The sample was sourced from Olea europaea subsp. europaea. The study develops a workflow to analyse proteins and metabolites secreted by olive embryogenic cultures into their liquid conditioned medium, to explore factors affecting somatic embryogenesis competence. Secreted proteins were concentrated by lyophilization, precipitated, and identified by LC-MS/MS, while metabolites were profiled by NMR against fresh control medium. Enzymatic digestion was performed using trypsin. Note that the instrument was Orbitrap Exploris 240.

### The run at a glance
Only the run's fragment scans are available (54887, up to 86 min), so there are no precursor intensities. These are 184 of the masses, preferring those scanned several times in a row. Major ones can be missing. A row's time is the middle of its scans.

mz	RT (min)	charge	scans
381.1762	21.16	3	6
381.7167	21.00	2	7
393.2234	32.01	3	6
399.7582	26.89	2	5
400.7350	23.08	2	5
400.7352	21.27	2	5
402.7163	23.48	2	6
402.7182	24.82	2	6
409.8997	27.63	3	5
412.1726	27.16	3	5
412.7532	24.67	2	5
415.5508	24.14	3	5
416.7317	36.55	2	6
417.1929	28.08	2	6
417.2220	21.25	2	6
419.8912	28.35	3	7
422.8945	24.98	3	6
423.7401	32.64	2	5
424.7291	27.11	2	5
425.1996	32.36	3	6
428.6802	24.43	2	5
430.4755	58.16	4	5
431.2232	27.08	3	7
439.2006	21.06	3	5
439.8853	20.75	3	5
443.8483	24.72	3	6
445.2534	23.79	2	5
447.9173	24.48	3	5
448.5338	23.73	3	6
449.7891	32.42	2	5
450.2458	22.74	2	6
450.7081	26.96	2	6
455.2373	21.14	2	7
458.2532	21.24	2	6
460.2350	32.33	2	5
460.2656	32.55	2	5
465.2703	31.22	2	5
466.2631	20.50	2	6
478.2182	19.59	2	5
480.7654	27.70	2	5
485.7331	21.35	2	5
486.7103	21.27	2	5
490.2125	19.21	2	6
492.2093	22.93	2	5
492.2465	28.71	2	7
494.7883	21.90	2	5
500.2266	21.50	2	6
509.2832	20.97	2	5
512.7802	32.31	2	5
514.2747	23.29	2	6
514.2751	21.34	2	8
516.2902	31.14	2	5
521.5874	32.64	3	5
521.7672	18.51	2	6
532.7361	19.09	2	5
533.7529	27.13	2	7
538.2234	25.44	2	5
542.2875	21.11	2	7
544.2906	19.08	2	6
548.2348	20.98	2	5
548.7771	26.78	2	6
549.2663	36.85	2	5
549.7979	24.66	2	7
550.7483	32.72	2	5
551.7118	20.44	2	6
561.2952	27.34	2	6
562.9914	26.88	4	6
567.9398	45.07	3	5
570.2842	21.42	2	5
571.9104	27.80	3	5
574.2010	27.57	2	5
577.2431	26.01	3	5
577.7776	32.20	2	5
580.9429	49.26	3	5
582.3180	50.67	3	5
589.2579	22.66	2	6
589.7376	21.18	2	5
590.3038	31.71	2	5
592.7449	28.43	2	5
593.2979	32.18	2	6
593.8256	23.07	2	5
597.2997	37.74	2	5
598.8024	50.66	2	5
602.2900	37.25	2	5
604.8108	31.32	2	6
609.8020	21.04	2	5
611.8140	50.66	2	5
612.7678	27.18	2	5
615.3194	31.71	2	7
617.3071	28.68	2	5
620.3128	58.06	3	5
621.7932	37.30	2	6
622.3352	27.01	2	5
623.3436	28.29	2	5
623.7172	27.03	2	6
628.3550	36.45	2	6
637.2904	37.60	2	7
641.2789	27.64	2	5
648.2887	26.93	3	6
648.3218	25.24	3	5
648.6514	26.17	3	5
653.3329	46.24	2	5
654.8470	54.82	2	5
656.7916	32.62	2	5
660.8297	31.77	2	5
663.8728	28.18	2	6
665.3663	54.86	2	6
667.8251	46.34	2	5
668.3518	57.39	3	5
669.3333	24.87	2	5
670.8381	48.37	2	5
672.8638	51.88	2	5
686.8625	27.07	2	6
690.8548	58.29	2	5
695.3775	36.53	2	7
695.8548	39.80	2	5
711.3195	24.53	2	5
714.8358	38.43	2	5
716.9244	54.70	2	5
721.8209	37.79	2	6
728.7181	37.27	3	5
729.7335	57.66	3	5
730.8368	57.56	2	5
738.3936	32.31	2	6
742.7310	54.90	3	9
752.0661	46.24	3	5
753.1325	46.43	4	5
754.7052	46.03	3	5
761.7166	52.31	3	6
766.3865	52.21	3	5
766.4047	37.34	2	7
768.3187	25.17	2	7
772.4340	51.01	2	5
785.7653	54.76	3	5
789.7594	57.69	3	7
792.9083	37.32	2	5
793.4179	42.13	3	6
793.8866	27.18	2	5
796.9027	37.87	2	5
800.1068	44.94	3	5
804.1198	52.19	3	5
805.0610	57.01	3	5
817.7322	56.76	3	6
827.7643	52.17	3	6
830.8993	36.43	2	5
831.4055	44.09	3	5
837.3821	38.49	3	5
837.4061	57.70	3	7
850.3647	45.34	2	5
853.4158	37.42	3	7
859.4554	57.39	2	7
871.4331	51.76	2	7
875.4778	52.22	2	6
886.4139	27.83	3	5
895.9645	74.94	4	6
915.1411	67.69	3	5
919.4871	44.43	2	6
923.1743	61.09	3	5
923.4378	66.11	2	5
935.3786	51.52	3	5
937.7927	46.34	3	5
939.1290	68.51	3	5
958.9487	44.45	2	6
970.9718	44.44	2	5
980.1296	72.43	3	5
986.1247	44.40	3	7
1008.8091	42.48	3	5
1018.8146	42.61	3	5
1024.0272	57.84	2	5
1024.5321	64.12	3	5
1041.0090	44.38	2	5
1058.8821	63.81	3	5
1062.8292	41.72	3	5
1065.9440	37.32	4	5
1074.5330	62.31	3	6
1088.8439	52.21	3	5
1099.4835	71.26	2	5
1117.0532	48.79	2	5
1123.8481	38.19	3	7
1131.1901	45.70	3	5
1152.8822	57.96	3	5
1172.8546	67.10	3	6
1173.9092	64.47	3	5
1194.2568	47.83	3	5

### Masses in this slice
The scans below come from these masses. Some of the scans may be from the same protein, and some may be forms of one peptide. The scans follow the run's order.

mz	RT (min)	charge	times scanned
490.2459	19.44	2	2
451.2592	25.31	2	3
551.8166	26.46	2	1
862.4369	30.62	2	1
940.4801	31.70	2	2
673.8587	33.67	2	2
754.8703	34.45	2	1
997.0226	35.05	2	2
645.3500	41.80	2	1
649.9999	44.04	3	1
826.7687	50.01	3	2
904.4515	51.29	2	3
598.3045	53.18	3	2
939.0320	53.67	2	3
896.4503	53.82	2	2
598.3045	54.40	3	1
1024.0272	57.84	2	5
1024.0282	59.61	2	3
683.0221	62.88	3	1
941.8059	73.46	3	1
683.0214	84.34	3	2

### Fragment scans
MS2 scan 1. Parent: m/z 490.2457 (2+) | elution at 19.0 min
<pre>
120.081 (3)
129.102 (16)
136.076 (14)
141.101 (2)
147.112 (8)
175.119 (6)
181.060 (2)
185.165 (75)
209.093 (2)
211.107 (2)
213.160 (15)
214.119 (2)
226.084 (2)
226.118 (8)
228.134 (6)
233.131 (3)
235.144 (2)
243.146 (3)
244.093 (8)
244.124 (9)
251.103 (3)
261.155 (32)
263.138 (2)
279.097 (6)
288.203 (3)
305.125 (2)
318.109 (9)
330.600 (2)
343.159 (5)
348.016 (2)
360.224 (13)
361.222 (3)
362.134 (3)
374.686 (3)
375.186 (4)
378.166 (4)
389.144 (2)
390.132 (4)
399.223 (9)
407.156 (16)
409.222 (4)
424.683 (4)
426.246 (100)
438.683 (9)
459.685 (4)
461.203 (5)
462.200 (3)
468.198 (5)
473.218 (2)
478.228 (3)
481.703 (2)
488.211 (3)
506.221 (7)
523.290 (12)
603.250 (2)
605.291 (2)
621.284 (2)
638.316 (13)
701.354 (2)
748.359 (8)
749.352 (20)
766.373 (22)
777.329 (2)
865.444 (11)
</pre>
Labelled peaks:
ion	m/z
y6+	766.37
y6-NH3+	749.35
Y immonium	136.08
y7+	865.44
y6-H2O+	748.36
b4+	506.22
y1+	175.12
b3+	343.16
y2+	288.20
y6-H2O++	374.69
a4+	478.23
b4-H2O+	488.21
b5-H2O+	603.25
b2+	214.12
Leading candidate: NVEYDALR, likely

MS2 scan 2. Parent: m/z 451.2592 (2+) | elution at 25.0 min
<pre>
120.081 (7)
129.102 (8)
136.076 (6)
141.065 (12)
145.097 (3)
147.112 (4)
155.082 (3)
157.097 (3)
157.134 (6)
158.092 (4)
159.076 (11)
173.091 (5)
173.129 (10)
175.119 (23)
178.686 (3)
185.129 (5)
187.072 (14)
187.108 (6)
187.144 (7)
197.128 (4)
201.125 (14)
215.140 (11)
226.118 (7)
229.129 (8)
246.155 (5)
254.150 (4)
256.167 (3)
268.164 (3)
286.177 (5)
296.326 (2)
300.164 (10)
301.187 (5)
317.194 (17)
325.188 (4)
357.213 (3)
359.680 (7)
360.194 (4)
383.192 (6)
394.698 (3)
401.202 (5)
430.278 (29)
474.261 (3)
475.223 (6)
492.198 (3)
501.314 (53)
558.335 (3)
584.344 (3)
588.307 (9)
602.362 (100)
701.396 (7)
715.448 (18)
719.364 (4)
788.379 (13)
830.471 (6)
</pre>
Labelled peaks:
ion	m/z
y6+	602.36
y5+	501.31
y4+	430.28
y1+	175.12
y7+	715.45
y3+	317.19
b2+	187.07
a2+	159.08
int(IT)	215.14
y3-NH3+	300.16
y2-NH3+	229.13
int(IT-CO)	187.14
b4-H2O+	383.19
int(AI-CO)	157.13
y8+	830.47
int(TA)	173.09
int(AI)	185.13
int(ITA)	286.18
y2+	246.16
b4+	401.20
y1-NH3+	158.09
int(IT-H2O)	197.13
int(TAIA)	357.21
int(ITA-H2O)	268.16
int(AIA)	256.17
int(TA-H2O)	155.08
int(TA-CO)	145.10
Leading candidate: ADITAIAAR, confident

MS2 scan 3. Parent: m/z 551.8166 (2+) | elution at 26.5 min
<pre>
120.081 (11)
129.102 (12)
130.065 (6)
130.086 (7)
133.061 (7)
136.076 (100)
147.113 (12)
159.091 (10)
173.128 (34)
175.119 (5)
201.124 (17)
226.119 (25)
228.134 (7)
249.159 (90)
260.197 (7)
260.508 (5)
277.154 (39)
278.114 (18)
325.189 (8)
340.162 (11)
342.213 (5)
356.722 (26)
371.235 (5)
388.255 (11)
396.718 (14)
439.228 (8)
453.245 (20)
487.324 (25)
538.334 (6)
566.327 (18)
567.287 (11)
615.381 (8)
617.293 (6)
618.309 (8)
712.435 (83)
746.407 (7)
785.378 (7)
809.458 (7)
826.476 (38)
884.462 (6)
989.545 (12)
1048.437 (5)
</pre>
Labelled peaks:
ion	m/z
Y immonium	136.08
a2+	249.16
y6+	712.44
b2+	277.15
y7+	826.48
y6++	356.72
y4+	487.32
int(PQ)	226.12
int(PQVQ)	453.25
int(PQVQI)	566.33
int(YN)	278.11
y8+	989.55
y1-H2O+	129.10
y1+	147.11
y3+	388.26
int(NPQ)	340.16
int(NPQV)	439.23
int(PQV)	325.19
y5+	615.38
y7-NH3+	809.46
y2+	260.20
int(QV)	228.13
y1-NH3+	130.09
Leading candidate: IYNPQVQIK, confident

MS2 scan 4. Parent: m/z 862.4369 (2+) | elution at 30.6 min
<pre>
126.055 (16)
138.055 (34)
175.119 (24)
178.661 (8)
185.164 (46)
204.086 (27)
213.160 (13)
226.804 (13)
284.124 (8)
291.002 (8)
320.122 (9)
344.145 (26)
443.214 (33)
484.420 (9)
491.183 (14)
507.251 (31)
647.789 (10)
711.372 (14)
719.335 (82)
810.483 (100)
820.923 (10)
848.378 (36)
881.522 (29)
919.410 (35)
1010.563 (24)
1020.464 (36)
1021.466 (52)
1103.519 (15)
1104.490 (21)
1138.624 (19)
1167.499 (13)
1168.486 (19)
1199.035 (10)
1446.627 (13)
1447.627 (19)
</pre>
Labelled peaks:
ion	m/z
y7+	810.48
y8+	881.52
y9+	1010.56
y1+	175.12
y10+	1138.62
y13++	711.37
int(PGE)	284.12
Leading candidate: SASGPGEQEAPPNLTLR, probable

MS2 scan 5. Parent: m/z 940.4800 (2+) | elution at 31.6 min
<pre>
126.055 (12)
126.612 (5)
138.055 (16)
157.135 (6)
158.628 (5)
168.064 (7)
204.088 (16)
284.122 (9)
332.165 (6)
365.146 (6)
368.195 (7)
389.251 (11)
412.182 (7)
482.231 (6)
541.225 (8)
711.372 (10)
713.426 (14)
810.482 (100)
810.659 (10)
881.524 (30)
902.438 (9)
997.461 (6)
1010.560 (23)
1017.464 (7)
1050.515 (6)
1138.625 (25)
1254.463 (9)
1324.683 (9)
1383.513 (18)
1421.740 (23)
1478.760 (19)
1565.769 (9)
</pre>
Compared with scan 4, this peptide measures about 156.09 Da heavier. The peaks in common include that scan's y7+, y8+, y9+, y10+ and y13++.
Labelled peaks:
ion	m/z
y7+	810.48
y8+	881.52
y10+	1138.63
y9+	1010.56
y13+	1421.74
y14+	1478.76
y6+	713.43
y3+	389.25
y13++	711.37
y15+	1565.77
y12+	1324.68
int(PGE)	284.12
int(PGEQE)	541.23
int(PGEQ)	412.18
Leading candidate: VGSASGPGEQEAPPNLTLR, confident

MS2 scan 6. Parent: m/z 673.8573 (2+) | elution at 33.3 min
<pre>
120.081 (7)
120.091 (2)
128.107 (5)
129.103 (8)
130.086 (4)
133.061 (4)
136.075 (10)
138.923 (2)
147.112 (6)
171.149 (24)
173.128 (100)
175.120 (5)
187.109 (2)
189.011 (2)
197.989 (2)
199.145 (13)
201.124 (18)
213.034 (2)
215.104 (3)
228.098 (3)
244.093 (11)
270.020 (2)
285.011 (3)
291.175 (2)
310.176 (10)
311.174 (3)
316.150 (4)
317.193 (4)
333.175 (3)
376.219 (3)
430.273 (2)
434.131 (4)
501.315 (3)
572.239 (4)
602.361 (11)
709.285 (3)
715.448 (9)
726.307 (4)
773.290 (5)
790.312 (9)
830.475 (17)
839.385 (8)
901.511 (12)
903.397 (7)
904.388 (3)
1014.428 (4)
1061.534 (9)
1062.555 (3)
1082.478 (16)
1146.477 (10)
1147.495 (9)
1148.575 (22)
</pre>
Compared with scan 2, the neutral mass is about 445.20 Da heavier. Recurring here: scan 2's y1+, y3+, y4+, y5+, y6+, y7+ and y8+.
Labelled peaks:
ion	m/z
a2+	171.15
y11+	1148.58
y8+	830.48
b2+	199.15
y9+	901.51
y6+	602.36
y10+	1061.53
y7+	715.45
y1+	175.12
y3+	317.19
int(SC(cam)AD)	434.13
y5+	501.32
y4+	430.27
Leading candidate: VVSC(cam)ADITAIAAR, confident

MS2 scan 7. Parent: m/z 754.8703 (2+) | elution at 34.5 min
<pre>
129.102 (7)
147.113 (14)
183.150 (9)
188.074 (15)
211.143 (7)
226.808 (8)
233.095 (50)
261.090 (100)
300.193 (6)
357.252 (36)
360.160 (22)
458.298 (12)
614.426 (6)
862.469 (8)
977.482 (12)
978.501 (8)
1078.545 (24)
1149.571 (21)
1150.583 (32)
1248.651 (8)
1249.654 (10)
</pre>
Labelled peaks:
ion	m/z
b2+	261.09
a2+	233.10
y3+	357.25
y9+	1078.55
b3+	360.16
y10+	1149.57
y1+	147.11
y4+	458.30
y11+ isotope	1249.65
int(PI-CO)	183.15
y7+	862.47
y11+	1248.65
y1-H2O+	129.10
int(PI)	211.14
Leading candidate: MEVATDEQFTPIK, confident

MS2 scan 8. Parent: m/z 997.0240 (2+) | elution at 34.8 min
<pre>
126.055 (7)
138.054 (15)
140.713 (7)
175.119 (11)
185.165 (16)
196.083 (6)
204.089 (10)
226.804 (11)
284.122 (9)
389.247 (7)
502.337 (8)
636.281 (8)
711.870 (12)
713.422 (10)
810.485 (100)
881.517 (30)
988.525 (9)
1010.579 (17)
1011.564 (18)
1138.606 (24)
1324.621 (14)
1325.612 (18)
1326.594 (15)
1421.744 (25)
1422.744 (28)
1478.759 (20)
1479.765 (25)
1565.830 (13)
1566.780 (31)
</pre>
Compared with scan 5, this peptide measures about 113.09 Da heavier. Shared peaks include that scan's y3+, y6+, y7+, y8+, y9+, y10+, y13+ and y14+.
Labelled peaks:
ion	m/z
y7+	810.49
y8+	881.52
y13+ isotope	1422.74
y13+	1421.74
y14+ isotope	1479.77
y10+	1138.61
y14+	1478.76
y9+	1010.58
a2+	185.17
y1+	175.12
y6+	713.42
int(PGE)	284.12
precursor-NH3++	988.53
y4+	502.34
y3+	389.25
Leading candidate: LVGSASGPGEQEAPPNLTLR, confident

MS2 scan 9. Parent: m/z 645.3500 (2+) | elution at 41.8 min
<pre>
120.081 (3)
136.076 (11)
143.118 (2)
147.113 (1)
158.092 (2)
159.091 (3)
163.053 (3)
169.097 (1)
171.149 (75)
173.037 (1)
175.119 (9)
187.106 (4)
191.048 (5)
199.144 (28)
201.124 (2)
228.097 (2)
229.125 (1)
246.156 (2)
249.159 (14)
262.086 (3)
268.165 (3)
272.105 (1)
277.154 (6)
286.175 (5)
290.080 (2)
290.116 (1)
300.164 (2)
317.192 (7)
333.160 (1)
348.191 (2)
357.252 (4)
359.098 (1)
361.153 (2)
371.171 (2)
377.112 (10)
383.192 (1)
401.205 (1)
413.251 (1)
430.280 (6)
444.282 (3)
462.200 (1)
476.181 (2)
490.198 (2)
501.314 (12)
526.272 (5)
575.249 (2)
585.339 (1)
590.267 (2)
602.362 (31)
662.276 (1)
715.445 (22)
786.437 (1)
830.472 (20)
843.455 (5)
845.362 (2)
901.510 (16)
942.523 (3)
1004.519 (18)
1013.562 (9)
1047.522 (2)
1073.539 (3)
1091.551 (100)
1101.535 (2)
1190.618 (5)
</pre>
Compared with scan 6, the neutral mass is about 57.01 Da lighter. Recurring here: that scan's y1+, y3+, y4+, y5+, y6+, y7+, y8+ and y9+. Moved by the same mass: that scan's y10+ to 1004.52, y11+ to 1091.55.
Labelled peaks:
ion	m/z
y11+	1091.55
a2+	171.15
y6+	602.36
b2+	199.14
y7+	715.45
y8+	830.47
y10+	1004.52
y9+	901.51
y5+	501.31
int(SCAD)	377.11
y1+	175.12
y3+	317.19
y4+	430.28
y12+	1190.62
int(SC)	191.05
b3+	286.18
int(VS)	187.11
y11-H2O+	1073.54
int(SCA)	262.09
int(SC-CO)	163.05
b3-H2O+	268.17
y2+	246.16
y3-NH3+	300.16
b6+	575.25
int(VSCA)	361.15
b4-H2O+	371.17
int(CAD)	290.08
y1-NH3+	158.09
int(VSC-H2O)	272.11
y4-NH3+	413.25
int(VSC)	290.12
int(VS-H2O)	169.10
int(ADIT)	401.21
int(SC-H2O)	173.04
y6-NH3+	585.34
Leading candidate: VVSCADITAIAAR, confident

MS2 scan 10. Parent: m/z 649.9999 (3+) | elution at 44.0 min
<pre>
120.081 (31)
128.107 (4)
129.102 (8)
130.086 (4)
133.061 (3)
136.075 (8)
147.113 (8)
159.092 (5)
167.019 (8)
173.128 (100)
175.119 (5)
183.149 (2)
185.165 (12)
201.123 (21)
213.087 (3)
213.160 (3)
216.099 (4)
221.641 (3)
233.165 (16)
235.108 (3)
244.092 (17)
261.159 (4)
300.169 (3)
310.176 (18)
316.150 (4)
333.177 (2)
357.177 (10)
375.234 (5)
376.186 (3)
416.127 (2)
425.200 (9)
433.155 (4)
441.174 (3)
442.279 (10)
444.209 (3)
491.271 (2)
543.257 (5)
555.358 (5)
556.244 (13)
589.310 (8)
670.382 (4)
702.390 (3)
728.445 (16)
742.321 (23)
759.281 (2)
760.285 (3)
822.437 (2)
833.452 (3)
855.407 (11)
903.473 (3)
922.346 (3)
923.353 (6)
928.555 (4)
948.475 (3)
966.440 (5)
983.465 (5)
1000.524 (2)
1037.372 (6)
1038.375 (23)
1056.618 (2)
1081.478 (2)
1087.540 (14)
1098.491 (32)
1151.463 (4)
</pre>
Labelled peaks:
ion	m/z
F immonium	120.08
y4+	442.28
Y immonium	136.08
b5+	589.31
y10-NH3++	543.26
y5+	555.36
y1+	175.12
y6+	670.38
b9+	903.47
y7+	833.45
b6+	702.39
y8+	948.48
y4++	221.64
b10+	1000.52
Leading candidate: RDAVFLSGGPDYDIPLGR, probable

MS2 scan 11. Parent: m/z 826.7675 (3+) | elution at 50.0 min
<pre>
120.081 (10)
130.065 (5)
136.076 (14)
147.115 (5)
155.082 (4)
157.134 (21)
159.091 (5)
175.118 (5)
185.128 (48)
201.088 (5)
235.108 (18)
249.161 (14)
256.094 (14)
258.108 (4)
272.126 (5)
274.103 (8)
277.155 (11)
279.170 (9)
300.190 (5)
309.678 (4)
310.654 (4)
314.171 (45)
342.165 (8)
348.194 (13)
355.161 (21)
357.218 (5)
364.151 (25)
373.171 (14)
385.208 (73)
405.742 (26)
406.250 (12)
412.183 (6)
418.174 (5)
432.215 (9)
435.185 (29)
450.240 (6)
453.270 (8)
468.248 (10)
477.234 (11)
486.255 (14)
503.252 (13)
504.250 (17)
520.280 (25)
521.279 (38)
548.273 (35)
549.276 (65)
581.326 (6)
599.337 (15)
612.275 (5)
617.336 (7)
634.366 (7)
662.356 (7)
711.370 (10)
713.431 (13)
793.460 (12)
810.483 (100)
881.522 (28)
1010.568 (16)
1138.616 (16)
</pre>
Compared with scan 8, this peptide measures about 485.25 Da heavier. Shared peaks include scan 8's y1+, y6+, y7+, y8+, y9+ and y10+.
Labelled peaks:
ion	m/z
y7+	810.48
y8+	881.52
y7++	405.74
b4-H2O+	355.16
y10+	1138.62
y9+	1010.57
b6+	599.34
b3-H2O+	256.09
b5+	486.26
b4+	373.17
y6+	713.43
y7-NH3+	793.46
b5-H2O+	468.25
y13++	711.37
b3+	274.10
b6-H2O+	581.33
int(PGEQ)	412.18
y6++	357.22
y1+	175.12
int(SVL)	300.19
Leading candidate: DASVLLVGSASGPGEQEAPPNLTLR, probable

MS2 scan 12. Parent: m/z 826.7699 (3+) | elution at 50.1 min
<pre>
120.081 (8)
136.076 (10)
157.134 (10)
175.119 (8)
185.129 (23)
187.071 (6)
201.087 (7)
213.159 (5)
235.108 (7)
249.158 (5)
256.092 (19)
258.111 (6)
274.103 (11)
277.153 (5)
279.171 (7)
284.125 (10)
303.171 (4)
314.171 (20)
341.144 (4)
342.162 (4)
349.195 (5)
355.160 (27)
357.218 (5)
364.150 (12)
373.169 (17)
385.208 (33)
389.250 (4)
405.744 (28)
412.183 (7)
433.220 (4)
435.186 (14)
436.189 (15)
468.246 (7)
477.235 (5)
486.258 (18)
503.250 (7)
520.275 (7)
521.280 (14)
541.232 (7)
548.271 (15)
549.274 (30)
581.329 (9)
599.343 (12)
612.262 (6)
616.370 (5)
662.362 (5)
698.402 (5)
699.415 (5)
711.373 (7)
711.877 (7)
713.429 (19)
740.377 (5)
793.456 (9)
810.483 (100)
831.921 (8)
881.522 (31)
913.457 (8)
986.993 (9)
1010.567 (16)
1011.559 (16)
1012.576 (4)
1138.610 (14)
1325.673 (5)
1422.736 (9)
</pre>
Same precursor as scan 11 and at about the same time. Recurring here: scan 11's y6+, y6++, y7+, y7++, y8+, y9+, y10+ and y13++.
Labelled peaks:
ion	m/z
y7+	810.48
y8+	881.52
y7++	405.74
b4-H2O+	355.16
b3-H2O+	256.09
y6+	713.43
b5+	486.26
b4+	373.17
y9+	1010.57
y10+	1138.61
b6+	599.34
b3+	274.10
int(PGE)	284.13
y7-NH3+	793.46
b6-H2O+	581.33
y1+	175.12
int(EA)	201.09
b5-H2O+	468.25
int(PGEQ)	412.18
y13++ isotope	711.88
y13++	711.37
b2+	187.07
int(PGEQEA)	612.26
int(EQ)	258.11
y5+	616.37
y6++	357.22
b7+	698.40
int(VL)	213.16
int(GPGE)	341.14
y3+	389.25
Leading candidate: DASVLLVGSASGPGEQEAPPNLTLR, confident

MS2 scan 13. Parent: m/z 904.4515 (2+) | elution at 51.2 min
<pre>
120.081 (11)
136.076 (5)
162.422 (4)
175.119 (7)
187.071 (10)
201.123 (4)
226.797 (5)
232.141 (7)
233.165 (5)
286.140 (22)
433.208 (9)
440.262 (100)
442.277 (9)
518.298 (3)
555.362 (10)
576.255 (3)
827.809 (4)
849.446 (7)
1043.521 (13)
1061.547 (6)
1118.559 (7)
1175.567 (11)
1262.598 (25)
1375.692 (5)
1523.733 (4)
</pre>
Labelled peaks:
ion	m/z
y12+	1262.60
b3+	286.14
y9-H2O+	1043.52
y11+	1175.57
F immonium	120.08
b2+	187.07
y5+	555.36
y4+	442.28
b4+	433.21
y10+	1118.56
y1+	175.12
y2+	232.14
y13+	1375.69
Y immonium	136.08
int(LS)	201.12
Leading candidate: DAVFLSGGP(ox)DYDIPLGR, unlikely

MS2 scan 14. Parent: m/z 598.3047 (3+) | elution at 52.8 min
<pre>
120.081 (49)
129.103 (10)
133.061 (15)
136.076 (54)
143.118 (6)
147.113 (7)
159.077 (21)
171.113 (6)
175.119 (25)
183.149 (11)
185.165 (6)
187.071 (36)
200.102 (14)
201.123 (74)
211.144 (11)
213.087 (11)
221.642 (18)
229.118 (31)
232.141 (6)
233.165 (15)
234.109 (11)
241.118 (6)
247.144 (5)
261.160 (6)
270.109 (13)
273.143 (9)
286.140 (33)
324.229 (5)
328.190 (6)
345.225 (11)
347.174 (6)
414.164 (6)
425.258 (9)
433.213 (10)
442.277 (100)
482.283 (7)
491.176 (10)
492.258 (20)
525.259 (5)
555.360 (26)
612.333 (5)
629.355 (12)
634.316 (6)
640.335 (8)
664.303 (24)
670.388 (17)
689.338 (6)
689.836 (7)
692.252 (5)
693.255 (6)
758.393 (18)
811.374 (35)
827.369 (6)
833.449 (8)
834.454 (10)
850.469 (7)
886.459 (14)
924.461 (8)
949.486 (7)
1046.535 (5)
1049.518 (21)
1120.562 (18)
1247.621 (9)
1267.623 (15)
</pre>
Labelled peaks:
ion	m/z
y4+	442.28
int(LS)	201.12
Y immonium	136.08
F immonium	120.08
b2+	187.07
b3+	286.14
int(DI)	229.12
y5+	555.36
y1+	175.12
a2+	159.08
y4++	221.64
y6+	670.39
int(FL-CO)	233.17
int(GPD)	270.11
int(PD)	213.09
int(IP)	211.14
int(IP-CO)	183.15
y3+	345.23
y7+ isotope	834.45
int(PDYD)	491.18
b4+	433.21
y7+	833.45
int(AV)	171.11
y2+	232.14
int(FL)	261.16
int(AV-CO)	143.12
int(VF)	247.14
int(IPL)	324.23
Leading candidate: DAVFLSGGPDYDIPLGR with an M+1 precursor, confident

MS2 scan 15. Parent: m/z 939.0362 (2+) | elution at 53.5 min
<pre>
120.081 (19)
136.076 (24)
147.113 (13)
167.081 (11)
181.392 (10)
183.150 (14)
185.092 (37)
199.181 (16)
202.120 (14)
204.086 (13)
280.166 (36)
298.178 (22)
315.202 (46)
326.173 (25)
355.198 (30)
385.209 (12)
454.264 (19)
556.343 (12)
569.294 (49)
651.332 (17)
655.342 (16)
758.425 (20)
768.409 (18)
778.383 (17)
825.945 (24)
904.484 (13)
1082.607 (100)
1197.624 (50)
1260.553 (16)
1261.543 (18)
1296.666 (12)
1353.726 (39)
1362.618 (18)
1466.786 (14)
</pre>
Labelled peaks:
ion	m/z
y10+	1082.61
y11+	1197.62
int(PSLGVD)	569.29
y3+	315.20
y13+	1353.73
int(PS)	185.09
int(PSLG)	355.20
y16++	825.95
y3-NH3+	298.18
y7+	758.43
int(PSLGV)	454.26
y15-H2O++	768.41
a2+	199.18
y14+	1466.79
y1+	147.11
int(LGVD)	385.21
y5+	556.34
int(PS-H2O)	167.08
Leading candidate: LLPSLGVDPNLAMQLPAK, confident

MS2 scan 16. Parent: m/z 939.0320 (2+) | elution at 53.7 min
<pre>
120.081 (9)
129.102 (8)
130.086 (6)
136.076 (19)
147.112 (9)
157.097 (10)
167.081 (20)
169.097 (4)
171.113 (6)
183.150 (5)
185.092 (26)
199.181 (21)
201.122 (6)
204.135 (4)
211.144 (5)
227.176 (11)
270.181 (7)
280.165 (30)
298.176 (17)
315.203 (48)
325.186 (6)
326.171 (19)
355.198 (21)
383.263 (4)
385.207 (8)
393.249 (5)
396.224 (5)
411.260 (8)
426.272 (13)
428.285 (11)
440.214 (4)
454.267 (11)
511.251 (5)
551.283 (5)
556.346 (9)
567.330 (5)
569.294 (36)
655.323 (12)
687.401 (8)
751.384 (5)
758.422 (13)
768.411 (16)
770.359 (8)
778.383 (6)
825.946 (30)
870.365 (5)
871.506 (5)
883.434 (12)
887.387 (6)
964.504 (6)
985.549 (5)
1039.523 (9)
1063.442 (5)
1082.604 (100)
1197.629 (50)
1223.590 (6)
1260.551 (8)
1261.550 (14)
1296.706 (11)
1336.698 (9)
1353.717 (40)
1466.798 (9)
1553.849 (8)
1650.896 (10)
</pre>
The same precursor as scan 15 and at about the same time. Shared peaks include scan 15's y3+, y5+, y7+, y10+, y11+, y13+, y14+ and y16++.
Labelled peaks:
ion	m/z
y10+	1082.60
y11+	1197.63
y3+	315.20
y13+	1353.72
int(PSLGVD)	569.29
y16++	825.95
int(PS)	185.09
int(PSLG)	355.20
a2+	199.18
int(PS-H2O)	167.08
y3-NH3+	298.18
y15-H2O++	768.41
y7+	758.42
int(PNLAMQ)	655.32
y4+	428.29
b2+	227.18
y12+	1296.71
int(PSLGV)	454.27
int(GV)	157.10
y16+	1650.90
y1+	147.11
y14+	1466.80
y5+	556.35
y13-NH3+	1336.70
y1-H2O+	129.10
int(LGVD)	385.21
b4+	411.26
int(LGV)	270.18
int(LG)	171.11
y1-NH3+	130.09
int(PNL)	325.19
y2-NH3+	201.12
y9+	985.55
b4-H2O+	393.25
y8+	871.51
int(PNLA)	396.22
int(LP)	211.14
int(LP-CO)	183.15
int(PA)	169.10
a4+	383.26
int(DPNL)	440.21
Leading candidate: LLPSLGVDPNLAMQLPAK, confident

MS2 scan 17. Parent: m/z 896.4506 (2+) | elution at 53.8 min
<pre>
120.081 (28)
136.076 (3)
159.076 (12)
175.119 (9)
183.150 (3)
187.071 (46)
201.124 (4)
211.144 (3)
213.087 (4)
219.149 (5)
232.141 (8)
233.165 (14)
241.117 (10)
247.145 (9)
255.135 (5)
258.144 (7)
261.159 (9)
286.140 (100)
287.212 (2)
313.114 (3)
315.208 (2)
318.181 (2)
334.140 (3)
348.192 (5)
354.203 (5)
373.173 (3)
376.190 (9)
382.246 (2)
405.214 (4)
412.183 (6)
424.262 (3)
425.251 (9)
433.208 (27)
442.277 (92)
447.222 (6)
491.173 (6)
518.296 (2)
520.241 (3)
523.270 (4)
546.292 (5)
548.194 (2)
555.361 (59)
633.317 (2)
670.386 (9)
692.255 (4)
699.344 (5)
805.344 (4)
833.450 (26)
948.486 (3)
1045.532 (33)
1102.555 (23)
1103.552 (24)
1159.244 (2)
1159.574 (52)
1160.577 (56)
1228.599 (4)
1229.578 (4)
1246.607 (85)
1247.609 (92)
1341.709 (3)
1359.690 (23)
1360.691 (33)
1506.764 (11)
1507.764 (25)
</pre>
Compared with scan 10, the neutral mass is about 156.09 Da lighter. Shared peaks include scan 10's y1+, y4+, y5+, y6+, y7+ and y8+. Moved by the same mass: that scan's b5+ to 433.21 (b4+ here), b6+ to 546.29 (b5+ here).
Labelled peaks:
ion	m/z
b3+	286.14
y12+ isotope	1247.61
y4+	442.28
y12+	1246.61
y5+	555.36
y11+ isotope	1160.58
y11+	1159.57
b2+	187.07
y9+	1045.53
y13+ isotope	1360.69
F immonium	120.08
b4+	433.21
y7+	833.45
y10+ isotope	1103.55
y13+	1359.69
y10+	1102.56
int(FL-CO)	233.17
a2+	159.08
y14+	1506.76
int(FL)	261.16
y6+	670.39
int(VF)	247.15
y4-NH3+	425.25
y1+	175.12
y2+	232.14
a3+	258.14
int(FLS)	348.19
b5+	546.29
int(VF-CO)	219.15
y12-NH3+	1229.58
a4+	405.21
y12-H2O+	1228.60
y9++	523.27
int(PD)	213.09
int(LS)	201.12
Y immonium	136.08
y8+	948.49
int(IP)	211.14
int(IP-CO)	183.15
a5+	518.30
int(AVF)	318.18
Leading candidate: DAVFLSGGPDYDIPLGR, confident

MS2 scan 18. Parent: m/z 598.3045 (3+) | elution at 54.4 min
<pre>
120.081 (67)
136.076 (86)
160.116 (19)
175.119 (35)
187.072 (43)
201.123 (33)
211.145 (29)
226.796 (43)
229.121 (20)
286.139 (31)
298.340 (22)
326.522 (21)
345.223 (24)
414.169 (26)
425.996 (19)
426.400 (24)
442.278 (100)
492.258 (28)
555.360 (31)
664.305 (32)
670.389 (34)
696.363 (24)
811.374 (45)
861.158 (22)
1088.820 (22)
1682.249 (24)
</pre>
Labelled peaks:
ion	m/z
y4+	442.28
Y immonium	136.08
F immonium	120.08
b2+	187.07
y1+	175.12
y6+	670.39
int(LS)	201.12
b3+	286.14
y5+	555.36
int(IP)	211.15
y3+	345.22
int(DI)	229.12
Leading candidate: DAVFLSGGPDYDIPLGR with an M+1 precursor, probable

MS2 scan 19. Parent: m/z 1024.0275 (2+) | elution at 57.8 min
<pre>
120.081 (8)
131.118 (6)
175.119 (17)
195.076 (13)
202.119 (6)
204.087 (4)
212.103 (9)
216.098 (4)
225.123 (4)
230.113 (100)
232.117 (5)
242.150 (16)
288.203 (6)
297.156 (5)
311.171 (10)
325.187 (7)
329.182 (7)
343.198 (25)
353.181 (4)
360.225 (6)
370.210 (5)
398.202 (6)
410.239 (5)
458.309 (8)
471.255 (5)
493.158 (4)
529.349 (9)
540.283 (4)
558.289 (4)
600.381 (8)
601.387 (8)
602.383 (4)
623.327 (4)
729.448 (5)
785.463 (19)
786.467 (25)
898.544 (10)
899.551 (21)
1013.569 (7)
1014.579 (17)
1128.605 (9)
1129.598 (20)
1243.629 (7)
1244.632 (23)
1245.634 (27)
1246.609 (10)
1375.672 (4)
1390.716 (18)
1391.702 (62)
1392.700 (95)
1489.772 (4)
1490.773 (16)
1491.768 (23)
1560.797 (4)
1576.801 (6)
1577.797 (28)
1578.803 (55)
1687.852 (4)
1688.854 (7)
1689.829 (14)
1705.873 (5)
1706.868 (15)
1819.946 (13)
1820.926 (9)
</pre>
Labelled peaks:
ion	m/z
b2+	230.11
b3+	343.20
y8+	785.46
y13+	1390.72
y1+	175.12
int(AGL)	242.15
y9+	898.54
int(LQS-H2O)	311.17
y11+	1128.61
b2-H2O+	212.10
y5+	529.35
F immonium	120.08
y6+	600.38
y4+	458.31
y16-NH3+ isotope	1688.85
y12+	1243.63
int(LQS)	329.18
b3-H2O+	325.19
y10+	1013.57
y15+	1576.80
y2+	288.20
a2+	202.12
b4+	471.26
int(QLQ)	370.21
b5-H2O+	540.28
y16-NH3+	1687.85
b5+	558.29
int(FDDD)	493.16
y14+	1489.77
Leading candidate: TQLQSVFDDDIGQAAGLLR, confident

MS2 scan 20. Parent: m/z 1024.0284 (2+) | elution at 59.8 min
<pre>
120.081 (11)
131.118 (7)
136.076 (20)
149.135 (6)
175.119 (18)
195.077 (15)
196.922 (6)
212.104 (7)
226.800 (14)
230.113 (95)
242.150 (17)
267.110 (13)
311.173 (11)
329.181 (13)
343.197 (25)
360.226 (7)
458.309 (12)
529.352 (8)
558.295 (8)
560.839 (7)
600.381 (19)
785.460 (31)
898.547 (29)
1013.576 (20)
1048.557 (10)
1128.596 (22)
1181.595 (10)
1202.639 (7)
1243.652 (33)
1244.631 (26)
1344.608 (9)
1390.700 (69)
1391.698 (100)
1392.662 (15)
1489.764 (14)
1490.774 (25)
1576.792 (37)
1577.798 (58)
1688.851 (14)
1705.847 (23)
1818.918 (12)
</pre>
The same precursor as scan 19, but 2 min later. The peaks in common include scan 19's y6+, y8+, y9+, y10+, y11+, y13+, y14+ and y15+.
Labelled peaks:
ion	m/z
y13+ isotope	1391.70
b2+	230.11
y13+	1390.70
y15+ isotope	1577.80
y15+	1576.79
y8+	785.46
y9+	898.55
b3+	343.20
y14+ isotope	1490.77
y11+	1128.60
y10+	1013.58
y6+	600.38
y1+	175.12
int(QL)	242.15
y14+	1489.76
int(LQS)	329.18
y4+	458.31
int(LQS-H2O)	311.17
F immonium	120.08
y5+	529.35
b5+	558.30
b2-H2O+	212.10
Leading candidate: TQLQSVFDDDIGQAAGLLR, confident

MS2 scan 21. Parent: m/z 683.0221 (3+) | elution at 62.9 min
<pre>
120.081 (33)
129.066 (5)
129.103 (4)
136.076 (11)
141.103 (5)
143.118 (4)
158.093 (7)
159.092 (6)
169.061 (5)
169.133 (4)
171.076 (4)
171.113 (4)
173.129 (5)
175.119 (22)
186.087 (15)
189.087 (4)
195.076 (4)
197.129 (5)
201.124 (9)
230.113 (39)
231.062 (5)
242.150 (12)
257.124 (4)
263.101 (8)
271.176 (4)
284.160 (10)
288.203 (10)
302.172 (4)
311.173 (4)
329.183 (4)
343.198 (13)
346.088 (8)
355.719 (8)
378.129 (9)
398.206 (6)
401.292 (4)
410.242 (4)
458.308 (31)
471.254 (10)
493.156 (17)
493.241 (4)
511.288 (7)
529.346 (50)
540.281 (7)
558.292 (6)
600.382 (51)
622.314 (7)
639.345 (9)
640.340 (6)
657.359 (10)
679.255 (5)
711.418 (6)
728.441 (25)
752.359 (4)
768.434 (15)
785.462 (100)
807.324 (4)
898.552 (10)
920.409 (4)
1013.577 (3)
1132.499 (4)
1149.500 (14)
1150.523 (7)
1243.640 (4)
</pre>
The same neutral mass as scan 20, at another charge, but 3 min later. Recurring here: scan 20's b5+, y1+, y4+, y5+, y6+, y8+, y9+ and y10+.
Labelled peaks:
ion	m/z
y8+	785.46
y6+	600.38
y5+	529.35
b2+	230.11
F immonium	120.08
y4+	458.31
y7+	728.44
y1+	175.12
int(FDDD)	493.16
y8-NH3+	768.43
int(GQ)	186.09
b10+	1149.50
b3+	343.20
int(QL)	242.15
y9+	898.55
b6+	657.36
b4+	471.25
y2+	288.20
b6-H2O+	639.35
int(FDD)	378.13
int(FD)	263.10
int(DDD)	346.09
b5-H2O+	540.28
y12++	622.31
y1-NH3+	158.09
b6-NH3+	640.34
y7-NH3+	711.42
b5+	558.29
int(DD)	231.06
int(AG)	129.07
y12+	1243.64
y2-NH3+	271.18
int(LQS)	329.18
int(GQA)	257.12
int(IG-CO)	143.12
int(LQS-H2O)	311.17
int(IG)	171.11
y3+	401.29
y10+	1013.58
Leading candidate: TQLQSVFDDDIGQAAGLLR, confident

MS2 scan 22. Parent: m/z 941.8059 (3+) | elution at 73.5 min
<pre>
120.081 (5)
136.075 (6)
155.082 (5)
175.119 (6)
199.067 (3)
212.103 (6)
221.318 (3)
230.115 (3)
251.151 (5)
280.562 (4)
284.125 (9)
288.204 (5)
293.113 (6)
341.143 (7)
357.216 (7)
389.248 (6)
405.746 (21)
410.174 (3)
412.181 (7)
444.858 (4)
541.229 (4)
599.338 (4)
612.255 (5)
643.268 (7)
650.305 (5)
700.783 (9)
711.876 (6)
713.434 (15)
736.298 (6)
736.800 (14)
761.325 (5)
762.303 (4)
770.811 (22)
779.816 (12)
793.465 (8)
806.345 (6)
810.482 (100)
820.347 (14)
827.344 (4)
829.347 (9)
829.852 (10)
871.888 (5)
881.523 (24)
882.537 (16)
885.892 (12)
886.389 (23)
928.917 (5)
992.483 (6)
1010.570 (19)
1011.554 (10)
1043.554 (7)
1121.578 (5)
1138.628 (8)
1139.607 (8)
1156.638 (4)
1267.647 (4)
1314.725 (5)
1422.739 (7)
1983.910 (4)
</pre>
Against scan 12, this peptide measures about 345.11 Da heavier. The peaks in common include scan 12's y3+, y6+, y6++, y7+, y7++, y8+, y9+ and y10+.
Labelled peaks:
ion	m/z
y7+	810.48
y8+	881.52
y7++	405.75
y9+	1010.57
y6+	713.43
int(PGE)	284.13
y10+	1138.63
y7-NH3+	793.47
y6++	357.22
int(PGEQ)	412.18
y1+	175.12
int(PN)	212.10
y3+	389.25
int(GP)	155.08
y2+	288.20
y10-NH3+	1121.58
int(PGEQE)	541.23
y11+	1267.65
Leading candidate: QGC(cam)DASVLLVGSASGPGEQEAPPNLTLR, probable

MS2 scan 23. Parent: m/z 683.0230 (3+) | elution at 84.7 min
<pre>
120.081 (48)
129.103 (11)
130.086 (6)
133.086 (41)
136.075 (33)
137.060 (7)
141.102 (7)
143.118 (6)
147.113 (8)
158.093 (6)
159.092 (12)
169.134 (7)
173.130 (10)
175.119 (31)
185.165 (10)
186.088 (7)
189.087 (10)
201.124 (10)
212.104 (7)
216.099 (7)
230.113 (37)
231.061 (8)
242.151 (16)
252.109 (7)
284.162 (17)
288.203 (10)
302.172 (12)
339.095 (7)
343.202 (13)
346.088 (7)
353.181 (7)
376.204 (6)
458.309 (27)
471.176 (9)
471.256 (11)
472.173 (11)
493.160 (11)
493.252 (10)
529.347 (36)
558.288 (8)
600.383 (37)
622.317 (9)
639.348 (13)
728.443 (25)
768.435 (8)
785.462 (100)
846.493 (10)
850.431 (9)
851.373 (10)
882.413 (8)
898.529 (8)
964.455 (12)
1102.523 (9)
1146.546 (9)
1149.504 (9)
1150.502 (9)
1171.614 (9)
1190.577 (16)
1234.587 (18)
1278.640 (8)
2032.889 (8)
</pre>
The same precursor as scan 21, but 22 min later. Recurring here: scan 21's y1+, y2+, y4+, y5+, y6+, y7+, y8+ and y12++.
Labelled peaks:
ion	m/z
y8+	785.46
F immonium	120.08
b2+	230.11
y6+	600.38
y5+	529.35
y1+	175.12
y4+	458.31
y7+	728.44
int(QL)	242.15
b6-H2O+	639.35
b4+	471.26
y2+	288.20
y12++	622.32
b10+ isotope	1150.50
b10+	1149.50
y8-NH3+	768.44
b5+	558.29
int(DD)	231.06
b2-H2O+	212.10
int(QS)	216.10
int(GQ)	186.09
int(DDD)	346.09
y1-NH3+	158.09
Leading candidate: TQLQSVFDDDIGQAAGLLR, confident

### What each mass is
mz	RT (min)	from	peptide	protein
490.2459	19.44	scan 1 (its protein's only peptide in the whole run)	NVEYDALR (uncertain)	ATP synthase subunit gamma (A0A8S0RUN0), if the peptide is right (rests on one peptide)
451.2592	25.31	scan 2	ADITAIAAR	Peroxidase (A0A8S0PG50)
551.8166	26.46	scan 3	IYNPQVQIK	inorganic diphosphatase (A0A8S0Q9Q3)
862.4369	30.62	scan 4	SASGPGEQEAPPNLTLR	Peroxidase (A0A8S0PG50)
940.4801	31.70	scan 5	VGSASGPGEQEAPPNLTLR	Peroxidase (A0A8S0PG50)
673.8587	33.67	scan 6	VVSC(cam)ADITAIAAR	Peroxidase (A0A8S0PG50)
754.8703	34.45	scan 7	MEVATDEQFTPIK	inorganic diphosphatase (A0A8S0Q9Q3)
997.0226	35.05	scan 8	LVGSASGPGEQEAPPNLTLR	Peroxidase (A0A8S0PG50)
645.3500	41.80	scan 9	VVSCADITAIAAR	Peroxidase (A0A8S0PG50)
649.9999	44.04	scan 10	RDAVFLSGGPDYDIPLGR	Peroxidase (A0A8S0PG50)
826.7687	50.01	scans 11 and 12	DASVLLVGSASGPGEQEAPPNLTLR	Peroxidase (A0A8S0PG50)
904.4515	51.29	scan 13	DAVFLSGGP(ox)DYDIPLGR (only a guess)	Peroxidase (A0A8S0PG50), if the peptide is right
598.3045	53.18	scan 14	DAVFLSGGPDYDIPLGR with an M+1 precursor	Peroxidase (A0A8S0PG50)
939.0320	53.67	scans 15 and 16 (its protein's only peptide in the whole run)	LLPSLGVDPNLAMQLPAK	Bifunctional inhibitor/plant lipid transfer protein/seed storage helical domain-containing protein (A0A8S0QC24) (rests on one peptide)
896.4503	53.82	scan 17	DAVFLSGGPDYDIPLGR	Peroxidase (A0A8S0PG50)
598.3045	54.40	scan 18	DAVFLSGGPDYDIPLGR with an M+1 precursor	Peroxidase (A0A8S0PG50)
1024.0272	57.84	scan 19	TQLQSVFDDDIGQAAGLLR	Peroxidase (A0A8S0PG50)
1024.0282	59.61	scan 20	TQLQSVFDDDIGQAAGLLR	Peroxidase (A0A8S0PG50)
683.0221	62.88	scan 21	TQLQSVFDDDIGQAAGLLR	Peroxidase (A0A8S0PG50)
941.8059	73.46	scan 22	QGC(cam)DASVLLVGSASGPGEQEAPPNLTLR	Peroxidase (A0A8S0PG50)
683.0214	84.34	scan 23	TQLQSVFDDDIGQAAGLLR	Peroxidase (A0A8S0PG50)

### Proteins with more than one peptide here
- Scans 2, 4, 5, 6, 8, 9, 10, 11, 12, 14, 17, 18, 19, 20, 21, 22 and 23: 10 peptides of Peroxidase (OLEA9_A080479, A0A8S0PG50). These scans cover residues 74-92, 101-128 and 149-178 of its 371 residues. Scan 13 may belong here too.
- Scans 3 and 7: 2 peptides of inorganic diphosphatase (OLEA9_A056942, A0A8S0Q9Q3). These scans cover residues 51-59 and 110-122 of its 291 residues.